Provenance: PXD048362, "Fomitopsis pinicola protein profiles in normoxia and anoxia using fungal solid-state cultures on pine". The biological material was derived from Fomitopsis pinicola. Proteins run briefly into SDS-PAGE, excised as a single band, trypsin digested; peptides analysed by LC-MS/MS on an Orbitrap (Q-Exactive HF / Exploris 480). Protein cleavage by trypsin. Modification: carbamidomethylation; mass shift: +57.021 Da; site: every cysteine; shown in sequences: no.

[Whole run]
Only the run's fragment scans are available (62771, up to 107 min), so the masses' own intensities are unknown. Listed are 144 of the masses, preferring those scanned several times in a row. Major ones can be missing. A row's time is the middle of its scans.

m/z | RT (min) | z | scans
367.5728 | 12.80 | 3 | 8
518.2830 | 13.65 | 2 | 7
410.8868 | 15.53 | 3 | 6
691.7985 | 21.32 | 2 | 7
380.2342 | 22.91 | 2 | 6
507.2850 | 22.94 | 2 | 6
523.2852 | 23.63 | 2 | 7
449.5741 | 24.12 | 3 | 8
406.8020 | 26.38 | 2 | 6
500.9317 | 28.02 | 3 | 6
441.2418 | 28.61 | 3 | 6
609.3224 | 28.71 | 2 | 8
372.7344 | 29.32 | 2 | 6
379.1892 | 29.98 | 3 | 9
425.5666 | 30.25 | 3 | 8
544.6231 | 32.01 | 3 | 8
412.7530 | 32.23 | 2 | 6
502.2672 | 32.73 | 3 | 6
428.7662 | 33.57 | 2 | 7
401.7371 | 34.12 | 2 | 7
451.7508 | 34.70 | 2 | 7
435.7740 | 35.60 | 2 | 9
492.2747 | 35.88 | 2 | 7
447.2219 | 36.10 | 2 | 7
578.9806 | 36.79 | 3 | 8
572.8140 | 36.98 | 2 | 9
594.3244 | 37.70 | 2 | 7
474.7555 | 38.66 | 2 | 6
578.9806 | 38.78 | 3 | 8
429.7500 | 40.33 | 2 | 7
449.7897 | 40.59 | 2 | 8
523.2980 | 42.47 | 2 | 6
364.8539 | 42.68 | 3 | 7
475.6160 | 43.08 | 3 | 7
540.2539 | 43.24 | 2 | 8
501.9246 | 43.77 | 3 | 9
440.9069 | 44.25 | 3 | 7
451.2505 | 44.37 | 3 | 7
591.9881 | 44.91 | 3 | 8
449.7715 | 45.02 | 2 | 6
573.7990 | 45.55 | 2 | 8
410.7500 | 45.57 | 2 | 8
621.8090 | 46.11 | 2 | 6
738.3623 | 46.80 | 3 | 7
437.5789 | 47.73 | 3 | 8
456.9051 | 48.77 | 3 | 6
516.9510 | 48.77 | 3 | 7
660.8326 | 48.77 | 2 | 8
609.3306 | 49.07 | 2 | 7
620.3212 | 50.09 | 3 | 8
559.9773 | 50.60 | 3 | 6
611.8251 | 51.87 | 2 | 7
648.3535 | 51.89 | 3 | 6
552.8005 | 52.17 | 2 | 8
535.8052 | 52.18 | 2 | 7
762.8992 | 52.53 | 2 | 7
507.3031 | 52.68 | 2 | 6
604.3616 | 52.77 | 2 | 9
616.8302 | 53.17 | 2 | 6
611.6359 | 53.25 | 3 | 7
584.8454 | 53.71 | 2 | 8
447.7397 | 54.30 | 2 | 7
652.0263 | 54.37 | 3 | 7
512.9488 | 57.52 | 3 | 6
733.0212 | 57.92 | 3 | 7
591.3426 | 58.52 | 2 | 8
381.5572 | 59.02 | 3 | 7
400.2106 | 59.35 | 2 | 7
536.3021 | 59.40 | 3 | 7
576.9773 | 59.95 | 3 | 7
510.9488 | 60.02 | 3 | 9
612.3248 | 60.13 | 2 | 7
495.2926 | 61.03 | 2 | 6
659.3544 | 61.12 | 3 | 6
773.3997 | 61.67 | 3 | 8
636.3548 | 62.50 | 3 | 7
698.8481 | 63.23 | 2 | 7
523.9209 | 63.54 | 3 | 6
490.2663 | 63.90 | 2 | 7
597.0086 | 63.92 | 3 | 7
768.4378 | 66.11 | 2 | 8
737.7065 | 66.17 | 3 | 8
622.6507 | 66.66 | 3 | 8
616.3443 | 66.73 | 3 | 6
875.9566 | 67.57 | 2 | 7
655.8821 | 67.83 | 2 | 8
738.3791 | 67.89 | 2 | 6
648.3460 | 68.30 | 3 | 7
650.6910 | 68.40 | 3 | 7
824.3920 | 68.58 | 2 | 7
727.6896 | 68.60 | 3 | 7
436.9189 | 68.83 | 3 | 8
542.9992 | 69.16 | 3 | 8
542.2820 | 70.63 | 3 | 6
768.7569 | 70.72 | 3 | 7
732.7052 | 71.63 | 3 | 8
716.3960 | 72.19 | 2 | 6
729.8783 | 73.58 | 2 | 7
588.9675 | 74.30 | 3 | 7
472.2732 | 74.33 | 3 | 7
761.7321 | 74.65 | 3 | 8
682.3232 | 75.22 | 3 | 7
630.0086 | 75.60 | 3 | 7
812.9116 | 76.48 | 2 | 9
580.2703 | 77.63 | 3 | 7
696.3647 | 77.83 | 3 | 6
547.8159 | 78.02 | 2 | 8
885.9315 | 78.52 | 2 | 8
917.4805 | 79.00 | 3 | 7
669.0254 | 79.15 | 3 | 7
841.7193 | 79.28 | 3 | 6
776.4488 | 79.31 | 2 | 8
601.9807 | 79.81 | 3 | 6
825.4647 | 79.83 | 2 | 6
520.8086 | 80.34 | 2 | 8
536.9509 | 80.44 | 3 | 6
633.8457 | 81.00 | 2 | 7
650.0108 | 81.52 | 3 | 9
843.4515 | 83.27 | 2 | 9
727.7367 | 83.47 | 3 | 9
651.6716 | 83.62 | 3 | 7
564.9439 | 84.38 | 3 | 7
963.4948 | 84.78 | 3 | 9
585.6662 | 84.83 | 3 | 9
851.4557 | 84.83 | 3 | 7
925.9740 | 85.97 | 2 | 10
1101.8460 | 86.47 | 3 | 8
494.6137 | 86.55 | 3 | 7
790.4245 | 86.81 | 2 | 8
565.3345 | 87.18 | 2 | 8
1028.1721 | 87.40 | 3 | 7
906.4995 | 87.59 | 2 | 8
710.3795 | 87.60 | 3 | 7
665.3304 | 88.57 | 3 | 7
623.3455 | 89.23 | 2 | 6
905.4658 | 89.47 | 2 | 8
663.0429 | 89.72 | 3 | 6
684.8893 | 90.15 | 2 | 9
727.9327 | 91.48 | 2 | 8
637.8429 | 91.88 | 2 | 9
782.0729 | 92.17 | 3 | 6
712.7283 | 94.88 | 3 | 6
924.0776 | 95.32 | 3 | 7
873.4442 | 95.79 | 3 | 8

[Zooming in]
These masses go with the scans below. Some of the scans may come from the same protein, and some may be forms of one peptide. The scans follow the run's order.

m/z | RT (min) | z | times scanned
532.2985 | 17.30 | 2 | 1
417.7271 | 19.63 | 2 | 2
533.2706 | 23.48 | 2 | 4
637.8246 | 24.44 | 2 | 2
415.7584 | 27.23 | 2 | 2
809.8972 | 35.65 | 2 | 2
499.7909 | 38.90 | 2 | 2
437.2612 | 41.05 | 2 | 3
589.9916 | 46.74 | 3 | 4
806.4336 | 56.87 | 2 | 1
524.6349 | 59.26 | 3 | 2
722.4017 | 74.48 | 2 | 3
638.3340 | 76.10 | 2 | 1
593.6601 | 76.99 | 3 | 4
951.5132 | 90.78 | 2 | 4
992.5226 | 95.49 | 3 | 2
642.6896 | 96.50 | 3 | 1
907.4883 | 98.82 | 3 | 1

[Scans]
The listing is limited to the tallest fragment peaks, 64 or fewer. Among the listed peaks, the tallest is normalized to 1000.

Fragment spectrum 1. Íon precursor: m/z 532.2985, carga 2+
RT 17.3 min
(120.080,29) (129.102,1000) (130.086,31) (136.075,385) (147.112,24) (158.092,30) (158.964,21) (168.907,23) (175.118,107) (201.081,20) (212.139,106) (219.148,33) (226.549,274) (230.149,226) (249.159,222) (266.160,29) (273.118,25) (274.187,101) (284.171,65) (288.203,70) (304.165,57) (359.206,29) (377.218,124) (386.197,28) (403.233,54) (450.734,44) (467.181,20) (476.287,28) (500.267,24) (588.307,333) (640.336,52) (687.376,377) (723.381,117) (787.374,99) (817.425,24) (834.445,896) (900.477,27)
Fragment assignments: y1 +R (175.118), y2 +V (274.187), y3 +E (403.233), y5 +GQ (588.307), y6 +V (687.376), y7 +F (834.445), b2 +TK (230.149), b3 +F (377.218), b4 +V (476.287), y1-NH3 (158.092), y7-NH3 (817.425), b2-H2O (212.139), b3-H2O (359.206), internal-FVG (304.165), immonium F (120.080)
Interpretation: TKFVGQEVR
Conf.: near certain
Protein: mitochondrial processing peptidase (FOMPIDRAFT_1023870, S8E5F8, Fomitopsis schrenkii)

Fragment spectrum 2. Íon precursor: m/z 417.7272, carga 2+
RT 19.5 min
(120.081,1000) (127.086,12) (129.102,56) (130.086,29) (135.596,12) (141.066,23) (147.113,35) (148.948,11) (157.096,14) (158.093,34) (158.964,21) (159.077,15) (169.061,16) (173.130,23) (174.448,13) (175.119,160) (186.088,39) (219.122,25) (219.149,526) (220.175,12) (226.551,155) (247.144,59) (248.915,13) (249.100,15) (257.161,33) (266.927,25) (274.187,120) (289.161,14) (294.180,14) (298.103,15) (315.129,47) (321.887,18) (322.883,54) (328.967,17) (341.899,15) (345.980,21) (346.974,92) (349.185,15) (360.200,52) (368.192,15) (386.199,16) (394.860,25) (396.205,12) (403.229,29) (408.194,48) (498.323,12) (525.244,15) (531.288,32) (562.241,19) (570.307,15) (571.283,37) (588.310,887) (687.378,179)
Relative to scan 1, this peptide measures about 229.14 Da lighter. The peaks in common include scan 1's y1, y2, y3, y5 and y6. Shifted by that mass: that scan's b4 to 247.144 (b2 here).
Fragment assignments: y1 +R (175.119), y2 +V (274.187), y3 +E (403.229), y4 +Q (531.288), y5 +G (588.310), y6 +V (687.378), b2 +FV (247.144), y1-NH3 (158.093), y2-NH3 (257.161), y3-NH3 (386.199), y5-NH3 (571.283), a2 (219.149), internal-VG-CO (129.102), internal-VG (157.096), internal-GQ (186.088), internal-GQE (315.129), immonium F (120.081)
Interpretation: FVGQEVR
Conf.: near certain
Protein: mitochondrial processing peptidase (FOMPIDRAFT_1023870, S8E5F8, Fomitopsis schrenkii)

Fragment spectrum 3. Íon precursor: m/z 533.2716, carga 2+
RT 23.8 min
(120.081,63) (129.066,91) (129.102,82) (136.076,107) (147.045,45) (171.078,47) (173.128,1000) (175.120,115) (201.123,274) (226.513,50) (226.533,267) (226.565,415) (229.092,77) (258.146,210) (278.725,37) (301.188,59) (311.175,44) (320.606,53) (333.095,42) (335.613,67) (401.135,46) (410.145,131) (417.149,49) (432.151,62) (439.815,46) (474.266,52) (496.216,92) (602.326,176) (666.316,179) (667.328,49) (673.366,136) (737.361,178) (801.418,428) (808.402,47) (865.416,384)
Fragment assignments: y1 +R (175.120), y4 +M[Oxidation]SS (496.216), y6 +GL (666.316), y7 +A (737.361), y8 +A (808.402), y9 +G (865.416), b2 +SL (201.123), b3 +G (258.146), y6-CH4SO (602.326), y7-CH4SO (673.366), y9-CH4SO (801.418), b4-H2O (311.175), a2 (173.128), internal-GA (129.066)
Interpretation: SLGAAGLM[Oxidation]SSR
Conf.: near certain
Protein: mitochondrial processing peptidase (FOMPIDRAFT_1023870, S8E5F8, Fomitopsis schrenkii)

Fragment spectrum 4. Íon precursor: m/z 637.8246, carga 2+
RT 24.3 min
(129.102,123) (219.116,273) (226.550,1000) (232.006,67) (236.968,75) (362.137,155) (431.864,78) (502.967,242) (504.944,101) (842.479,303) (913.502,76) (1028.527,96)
Fragment assignments: y10 (842.479), y11 +A (913.502), y12 +D (1028.527), b3 +M[Oxidation]VD (362.137), y1-H2O (129.102), a2 (219.116)
Interpretation: M[Oxidation]VDAPVSGGVAGAK
Conf.: toss-up
Protein: 3-hydroxyisobutyrate dehydrogenase (FOMPIDRAFT_1163438, S8E4X5, Fomitopsis schrenkii), if the peptide is right

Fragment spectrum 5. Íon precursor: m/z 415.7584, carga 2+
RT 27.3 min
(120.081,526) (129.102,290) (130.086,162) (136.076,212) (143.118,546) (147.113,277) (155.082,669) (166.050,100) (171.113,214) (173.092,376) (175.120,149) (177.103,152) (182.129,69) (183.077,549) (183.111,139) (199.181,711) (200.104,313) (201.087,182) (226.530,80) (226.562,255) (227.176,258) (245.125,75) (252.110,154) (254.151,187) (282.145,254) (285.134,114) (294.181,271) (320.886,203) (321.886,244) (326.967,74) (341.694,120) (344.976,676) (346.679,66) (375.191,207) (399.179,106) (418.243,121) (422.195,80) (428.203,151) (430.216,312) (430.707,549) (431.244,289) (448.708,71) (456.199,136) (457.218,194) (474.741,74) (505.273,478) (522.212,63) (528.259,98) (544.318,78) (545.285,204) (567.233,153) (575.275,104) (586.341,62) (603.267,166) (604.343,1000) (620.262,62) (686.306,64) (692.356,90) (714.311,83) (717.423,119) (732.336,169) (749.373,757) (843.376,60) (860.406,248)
Fragment assignments: y1 +R (175.120), y4 +GVS (418.243), y5 +S (505.273), y6 +V (604.343), y7 +I (717.423), b2 +LI (227.176), y2-NH3 (245.125), y6-H2O (586.341), a2 (199.181)
Interpretation: LIVSGVSR
Conf.: near certain
Protein: RRM domain-containing protein (DAEQUDRAFT_726114, A0A165QQU2, Daedalea quercina)

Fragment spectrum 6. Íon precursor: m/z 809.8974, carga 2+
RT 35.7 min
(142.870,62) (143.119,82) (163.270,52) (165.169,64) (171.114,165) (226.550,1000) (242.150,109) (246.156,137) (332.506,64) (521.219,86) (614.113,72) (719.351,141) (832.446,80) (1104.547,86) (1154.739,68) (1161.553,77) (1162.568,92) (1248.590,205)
Fragment assignments: y2 +AR (246.156), y4 +CD (521.219), y6 +VV (719.351), y7 +I (832.446), y11 (1104.547), y12 +G (1161.553), y13 +S (1248.590), b2 +AV (171.114), b3 +A (242.150), a2 (143.119)
Interpretation: AVAESGGGTGIVVCDAR
Conf.: near certain
Protein: 3-hydroxyisobutyrate dehydrogenase (FOMPIDRAFT_1163438, S8E4X5, Fomitopsis schrenkii)

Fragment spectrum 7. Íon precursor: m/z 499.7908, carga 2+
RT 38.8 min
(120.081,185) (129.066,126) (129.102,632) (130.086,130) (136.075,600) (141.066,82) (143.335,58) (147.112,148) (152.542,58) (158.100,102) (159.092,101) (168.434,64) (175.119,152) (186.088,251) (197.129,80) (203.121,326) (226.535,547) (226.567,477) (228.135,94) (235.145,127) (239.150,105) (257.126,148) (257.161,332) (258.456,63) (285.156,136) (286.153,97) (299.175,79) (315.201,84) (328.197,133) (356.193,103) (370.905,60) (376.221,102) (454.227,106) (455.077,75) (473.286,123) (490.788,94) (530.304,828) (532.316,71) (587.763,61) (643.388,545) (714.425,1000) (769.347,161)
Fragment assignments: y1 +R (175.119), y5 (473.286), y6 +G (530.304), y7 +L (643.388), y8 +A (714.425), b2 +GA (129.066), b3 +G (186.088), b4 +V (285.156), b5 +A (356.193), y3-NH3 (286.153), a4 (257.161), a5 (328.197), parent-H2O++ (490.788), internal-AGV (228.135)
Interpretation: GAGVALGGIAGR
Conf.: near certain
Protein: ThuA-like domain-containing protein (FOMPIDRAFT_1135988, S8EV11, Fomitopsis schrenkii)

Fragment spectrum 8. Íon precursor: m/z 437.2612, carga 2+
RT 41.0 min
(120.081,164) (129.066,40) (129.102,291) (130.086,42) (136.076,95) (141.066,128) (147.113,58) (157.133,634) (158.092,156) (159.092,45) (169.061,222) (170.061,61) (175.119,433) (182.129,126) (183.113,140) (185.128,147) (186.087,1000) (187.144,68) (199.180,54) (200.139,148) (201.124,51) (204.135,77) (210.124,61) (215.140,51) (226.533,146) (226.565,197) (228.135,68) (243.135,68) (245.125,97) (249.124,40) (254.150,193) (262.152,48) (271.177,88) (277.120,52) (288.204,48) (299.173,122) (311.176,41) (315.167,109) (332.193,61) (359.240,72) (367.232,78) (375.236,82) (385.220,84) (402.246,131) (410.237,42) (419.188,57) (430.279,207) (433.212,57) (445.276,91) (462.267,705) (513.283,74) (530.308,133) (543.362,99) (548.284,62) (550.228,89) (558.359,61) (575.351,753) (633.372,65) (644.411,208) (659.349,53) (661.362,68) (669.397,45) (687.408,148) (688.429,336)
Fragment assignments: y1 +R (175.119), y2 +S (262.152), y3 +I (375.236), y4 +S (462.267), y5 +L (575.351), y6 +I (688.429), b2 +AN (186.087), b3 +I (299.173), y2-NH3 (245.125), b2-NH3 (169.061), a2 (158.092), a3 (271.177), internal-LS-H2O (183.113), internal-NI-CO (200.139), internal-LS (201.124), internal-NI (228.135)
Interpretation: ANILSISR
Conf.: near certain
Protein: mitochondrial processing peptidase (FOMPIDRAFT_1023870, S8E5F8, Fomitopsis schrenkii)
Probably co-isolated: AIELLQGK/2 at m/z 436.27, with y1 (147.113), b2 (185.128), y2 (204.135), y3 (332.193), y4 (445.276), y5 (558.359), y6 (687.408)

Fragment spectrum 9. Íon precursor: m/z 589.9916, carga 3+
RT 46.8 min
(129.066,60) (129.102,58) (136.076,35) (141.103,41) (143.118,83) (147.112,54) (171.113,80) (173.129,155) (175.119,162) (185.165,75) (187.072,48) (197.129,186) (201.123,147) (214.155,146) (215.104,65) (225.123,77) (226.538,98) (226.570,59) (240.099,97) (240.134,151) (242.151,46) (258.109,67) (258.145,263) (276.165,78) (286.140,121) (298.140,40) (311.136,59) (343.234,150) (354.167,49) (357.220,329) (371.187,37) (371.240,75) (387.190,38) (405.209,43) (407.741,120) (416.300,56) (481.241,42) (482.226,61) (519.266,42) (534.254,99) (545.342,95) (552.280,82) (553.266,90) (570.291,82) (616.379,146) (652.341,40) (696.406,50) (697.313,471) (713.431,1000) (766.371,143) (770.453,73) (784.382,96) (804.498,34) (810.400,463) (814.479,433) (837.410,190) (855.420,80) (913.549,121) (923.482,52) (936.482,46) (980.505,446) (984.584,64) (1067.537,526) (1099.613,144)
Fragment assignments: y1 +R (175.119), y3 +IK (416.300), y4 +E (545.342), y5 +A (616.379), y6 +P (713.431), y6++ (357.220), y7 +T (814.479), y7++ (407.741), y8 +V (913.549), y9 +A (984.584), y10 +D (1099.613), b2 +QL (242.151), b5 +EQA (570.291), b7 +VD (784.382), b8 +A (855.420), y6-NH3 (696.406), b2-NH3 (225.123), b3-NH3 (354.167), b4-H2O (481.241), b4-NH3 (482.226), b5-H2O (552.280), b5-NH3 (553.266), b7-H2O (766.371), b8-H2O (837.410), b9-H2O (936.482), a2 (214.155), internal-AV-CO (143.118), internal-AV (171.113), internal-DA (187.072), internal-VD (215.104), internal-EQ-H2O (240.099), internal-EQ (258.109), internal-AVD (286.140), internal-PAE (298.140), internal-DAVT (387.190)
Interpretation: QLEQAVDAVTPAEIKR
Conf.: near certain
Protein: mitochondrial processing peptidase (FOMPIDRAFT_1023870, S8E5F8, Fomitopsis schrenkii)
Probably co-isolated: ISGLIYEETR/2 at m/z 590.81, with b2 (201.123), b3 (258.145), y2 (276.165), y3 (405.209), y4 (534.254), y5 (697.313), y6 (810.400), y7 (923.482), y8 (980.505), y9 (1067.537)

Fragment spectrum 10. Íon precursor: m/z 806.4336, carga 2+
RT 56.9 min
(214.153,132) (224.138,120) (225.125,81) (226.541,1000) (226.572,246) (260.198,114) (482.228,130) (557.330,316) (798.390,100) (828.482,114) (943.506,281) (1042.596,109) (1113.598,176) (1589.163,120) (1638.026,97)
Against scan 9, this peptide measures about 156.10 Da lighter. Moved by the same mass: that scan's y3 to 260.198 (y2 here), y6 to 557.330 (y5 here), y9 to 828.482 (y8 here), y10 to 943.506 (y9 here).
Fragment assignments: y2 +IK (260.198), y5 +PAE (557.330), y8 +AVT (828.482), y9 +D (943.506), y10 +V (1042.596), y11 +A (1113.598), b2-H2O (224.138), b2-NH3 (225.125), b4-NH3 (482.228), a2 (214.153)
Interpretation: QLEQAVDAVTPAEIK
Conf.: very likely
Protein: mitochondrial processing peptidase (FOMPIDRAFT_1023870, S8E5F8, Fomitopsis schrenkii)

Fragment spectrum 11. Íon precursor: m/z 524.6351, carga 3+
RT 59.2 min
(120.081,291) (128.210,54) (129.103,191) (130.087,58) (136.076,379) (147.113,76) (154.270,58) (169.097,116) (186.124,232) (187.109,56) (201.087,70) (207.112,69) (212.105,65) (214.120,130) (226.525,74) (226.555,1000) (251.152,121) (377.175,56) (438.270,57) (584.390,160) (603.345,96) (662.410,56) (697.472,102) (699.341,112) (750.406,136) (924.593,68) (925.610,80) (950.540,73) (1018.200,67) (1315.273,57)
Fragment assignments: y1 +K (147.113), y5 (584.390), y6 +L (697.472), y9 +GGI (924.593), b2 +NV (214.120), b3 +Y (377.175), y1-H2O (129.103), y1-NH3 (130.087), a2 (186.124), immonium Y (136.076)
Interpretation: NVYAEAGGILPALRK
Conf.: very likely
Protein: 3-hydroxyisobutyrate dehydrogenase (FOMPIDRAFT_1163438, S8E4X5, Fomitopsis schrenkii)

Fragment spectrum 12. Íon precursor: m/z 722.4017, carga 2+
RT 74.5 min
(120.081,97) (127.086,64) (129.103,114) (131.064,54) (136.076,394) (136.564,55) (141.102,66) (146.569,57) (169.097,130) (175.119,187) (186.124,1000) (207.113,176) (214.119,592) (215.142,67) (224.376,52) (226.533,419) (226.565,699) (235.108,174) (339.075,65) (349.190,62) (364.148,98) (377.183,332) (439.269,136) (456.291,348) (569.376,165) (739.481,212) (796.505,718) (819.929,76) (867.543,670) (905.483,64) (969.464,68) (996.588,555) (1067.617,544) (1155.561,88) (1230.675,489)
Against scan 11, this peptide measures about 128.09 Da lighter. Recurring here: scan 11's b2 and b3. Shifted by that mass: that scan's y5 to 456.291 (y4 here), y6 to 569.376 (y5 here), y9 to 796.505 (y8 here).
Fragment assignments: y1 +R (175.119), y4 +PAL (456.291), y5 +L (569.376), y7 +GI (739.481), y8 +G (796.505), y9 +A (867.543), y10 +E (996.588), y11 +A (1067.617), y12 +Y (1230.675), b2 +NV (214.119), b3 +Y (377.183), y4-NH3 (439.269), a2 (186.124), a3 (349.190), internal-PA-CO (141.102), internal-PA (169.097), internal-YA-CO (207.113), internal-YA (235.108), internal-YAE (364.148), immonium Y (136.076)
Interpretation: NVYAEAGGILPALR
Conf.: near certain
Protein: 3-hydroxyisobutyrate dehydrogenase (FOMPIDRAFT_1163438, S8E4X5, Fomitopsis schrenkii)

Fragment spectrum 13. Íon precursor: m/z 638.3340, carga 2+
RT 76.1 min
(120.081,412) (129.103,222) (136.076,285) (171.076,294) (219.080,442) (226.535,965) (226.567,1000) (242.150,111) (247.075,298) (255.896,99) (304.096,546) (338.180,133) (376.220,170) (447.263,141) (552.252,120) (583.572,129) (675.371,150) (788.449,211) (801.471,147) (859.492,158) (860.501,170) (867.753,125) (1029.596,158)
Fragment assignments: y4 (376.220), y5 +A (447.263), y7 +DI (675.371), y8 +I (788.449), y9 +A (859.492), y11 +GL (1029.596), b2 +DM (247.075), b3 +G (304.096), y1-H2O (129.103), a2 (219.080), internal-GLA (242.150), y9 isotope (860.501)
Interpretation: DMGLAIDIAGATK
Conf.: near certain
Protein: 3-hydroxyisobutyrate dehydrogenase (FOMPIDRAFT_1163438, S8E4X5, Fomitopsis schrenkii)

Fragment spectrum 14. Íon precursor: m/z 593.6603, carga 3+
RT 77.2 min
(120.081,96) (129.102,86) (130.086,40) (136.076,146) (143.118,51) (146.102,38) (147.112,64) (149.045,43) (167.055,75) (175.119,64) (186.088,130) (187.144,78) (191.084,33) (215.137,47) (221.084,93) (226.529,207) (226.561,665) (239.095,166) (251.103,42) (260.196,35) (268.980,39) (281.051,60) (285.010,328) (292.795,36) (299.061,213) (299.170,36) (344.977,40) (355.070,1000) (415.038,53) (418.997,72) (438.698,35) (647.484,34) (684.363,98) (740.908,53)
Fragment assignments: y1 +K (147.112), y2 +I (260.196), y12++ (684.363), y13++ +L (740.908), b2 +AN (186.088), b3 +I (299.170), y1-H2O (129.102), y1-NH3 (130.086), immonium Y (136.076)
Interpretation: ANILSISRDDLASYIK
Conf.: very likely
Protein: mitochondrial processing peptidase (FOMPIDRAFT_1023870, S8E5F8, Fomitopsis schrenkii)

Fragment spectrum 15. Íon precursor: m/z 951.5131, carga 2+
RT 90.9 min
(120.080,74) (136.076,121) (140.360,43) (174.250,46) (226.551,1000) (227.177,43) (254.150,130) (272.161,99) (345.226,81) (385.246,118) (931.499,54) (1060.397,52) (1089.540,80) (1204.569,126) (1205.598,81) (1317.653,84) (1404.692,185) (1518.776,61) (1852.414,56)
Fragment assignments: y3 +IGR (345.226), y9 (931.499), y11 +GT (1089.540), y12 +D (1204.569), y13 +L (1317.653), y14 +S (1404.692), b3 +ASL (272.161), b4 +L (385.246), b3-H2O (254.150)
Interpretation: ASLLLSLDGTTAVAEDIGR
Conf.: very likely
Protein: mitochondrial processing peptidase (FOMPIDRAFT_1023870, S8E5F8, Fomitopsis schrenkii)

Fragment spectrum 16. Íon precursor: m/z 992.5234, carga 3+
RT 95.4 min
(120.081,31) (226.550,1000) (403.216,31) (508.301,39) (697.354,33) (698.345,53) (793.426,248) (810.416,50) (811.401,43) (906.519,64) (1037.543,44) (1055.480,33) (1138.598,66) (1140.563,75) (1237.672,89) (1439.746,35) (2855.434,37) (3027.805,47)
Fragment assignments: y4 (508.301), y7 +PST (793.426), y8 +L (906.519), y9 +M (1037.543), y10 +T (1138.598), y11 +V (1237.672), b7 (697.354)
Interpretation: VDIANSPEEALLASQTVVTMLPSTPHVR
Conf.: very likely
Protein: 3-hydroxyisobutyrate dehydrogenase (FOMPIDRAFT_1163438, S8E4X5, Fomitopsis schrenkii)

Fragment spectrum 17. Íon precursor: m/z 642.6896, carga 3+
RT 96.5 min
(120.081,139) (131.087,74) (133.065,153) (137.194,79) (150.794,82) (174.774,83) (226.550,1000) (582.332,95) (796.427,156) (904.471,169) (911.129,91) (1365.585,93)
Fragment assignments: y8 (904.471), b6 (582.332), b8 +VD (796.427)
Interpretation: KDVPAAVDIISDILQNSK
Conf.: toss-up
Protein: mitochondrial processing peptidase (FOMPIDRAFT_1023870, S8E5F8, Fomitopsis schrenkii), if the peptide is right

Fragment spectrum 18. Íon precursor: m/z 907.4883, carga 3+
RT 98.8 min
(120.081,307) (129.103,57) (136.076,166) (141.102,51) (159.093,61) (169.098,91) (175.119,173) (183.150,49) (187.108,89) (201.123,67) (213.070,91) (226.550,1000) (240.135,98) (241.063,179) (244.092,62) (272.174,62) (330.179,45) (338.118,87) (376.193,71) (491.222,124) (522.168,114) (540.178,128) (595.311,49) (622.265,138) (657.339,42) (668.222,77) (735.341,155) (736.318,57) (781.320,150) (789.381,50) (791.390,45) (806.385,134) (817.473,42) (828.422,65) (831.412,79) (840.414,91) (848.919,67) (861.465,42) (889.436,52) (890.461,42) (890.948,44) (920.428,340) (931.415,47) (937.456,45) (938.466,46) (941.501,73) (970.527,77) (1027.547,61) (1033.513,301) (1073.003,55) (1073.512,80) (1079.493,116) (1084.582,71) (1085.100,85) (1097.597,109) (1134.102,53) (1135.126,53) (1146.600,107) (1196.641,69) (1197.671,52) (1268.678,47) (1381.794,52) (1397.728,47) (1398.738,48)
Fragment assignments: y1 +R (175.119), y7 (828.422), y8 +L (941.501), y12 (1398.738), y17++ (970.527), y19++ +DI (1084.582), y15-H2O++ (861.465), y22-NH3++ (1196.641), a2 (187.108)
Interpretation: DVPAAVDIISDILQNSKLENPAIER
Conf.: very likely
Protein: mitochondrial processing peptidase (FOMPIDRAFT_1023870, S8E5F8, Fomitopsis schrenkii)

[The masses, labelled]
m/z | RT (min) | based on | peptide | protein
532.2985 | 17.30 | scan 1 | TKFVGQEVR | mitochondrial processing peptidase (S8E5F8)
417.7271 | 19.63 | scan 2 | FVGQEVR | mitochondrial processing peptidase (S8E5F8)
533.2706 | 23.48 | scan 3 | SLGAAGLM[Oxidation]SSR | mitochondrial processing peptidase (S8E5F8)
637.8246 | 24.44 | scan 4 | M[Oxidation]VDAPVSGGVAGAK (uncertain) | 3-hydroxyisobutyrate dehydrogenase (S8E4X5), if the peptide is right
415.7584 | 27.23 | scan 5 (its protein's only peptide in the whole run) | LIVSGVSR | RRM domain-containing protein (A0A165QQU2) (rests on one peptide)
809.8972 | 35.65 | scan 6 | AVAESGGGTGIVVCDAR | 3-hydroxyisobutyrate dehydrogenase (S8E4X5)
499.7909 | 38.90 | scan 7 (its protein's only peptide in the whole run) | GAGVALGGIAGR | ThuA-like domain-containing protein (S8EV11) (rests on one peptide)
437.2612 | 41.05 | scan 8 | ANILSISR | mitochondrial processing peptidase (S8E5F8)
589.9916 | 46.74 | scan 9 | QLEQAVDAVTPAEIKR | mitochondrial processing peptidase (S8E5F8)
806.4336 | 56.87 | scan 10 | QLEQAVDAVTPAEIK | mitochondrial processing peptidase (S8E5F8)
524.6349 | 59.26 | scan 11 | NVYAEAGGILPALRK | 3-hydroxyisobutyrate dehydrogenase (S8E4X5)
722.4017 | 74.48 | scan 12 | NVYAEAGGILPALR | 3-hydroxyisobutyrate dehydrogenase (S8E4X5)
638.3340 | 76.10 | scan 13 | DMGLAIDIAGATK | 3-hydroxyisobutyrate dehydrogenase (S8E4X5)
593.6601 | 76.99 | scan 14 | ANILSISRDDLASYIK | mitochondrial processing peptidase (S8E5F8)
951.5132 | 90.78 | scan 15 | ASLLLSLDGTTAVAEDIGR | mitochondrial processing peptidase (S8E5F8)
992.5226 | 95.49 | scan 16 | VDIANSPEEALLASQTVVTMLPSTPHVR | 3-hydroxyisobutyrate dehydrogenase (S8E4X5)
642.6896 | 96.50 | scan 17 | KDVPAAVDIISDILQNSK (uncertain) | mitochondrial processing peptidase (S8E5F8), if the peptide is right
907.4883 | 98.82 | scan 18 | DVPAAVDIISDILQNSKLENPAIER | mitochondrial processing peptidase (S8E5F8)

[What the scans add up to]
- Scans 1, 2, 3, 8, 9, 10, 14, 15 and 18: 9 peptides of mitochondrial processing peptidase (FOMPIDRAFT_1023870, S8E5F8, Fomitopsis schrenkii). These scans cover residues 130-154, 197-212, 261-269, 310-320, 391-409 and 422-437 of its 474 residues. Scan 17 may belong here too.
- Scans 6, 11, 12, 13 and 16: 5 peptides of 3-hydroxyisobutyrate dehydrogenase (FOMPIDRAFT_1163438, S8E4X5, Fomitopsis schrenkii). These scans cover residues 46-62, 82-124 and 293-305 of its 348 residues. Scan 4 may belong here too.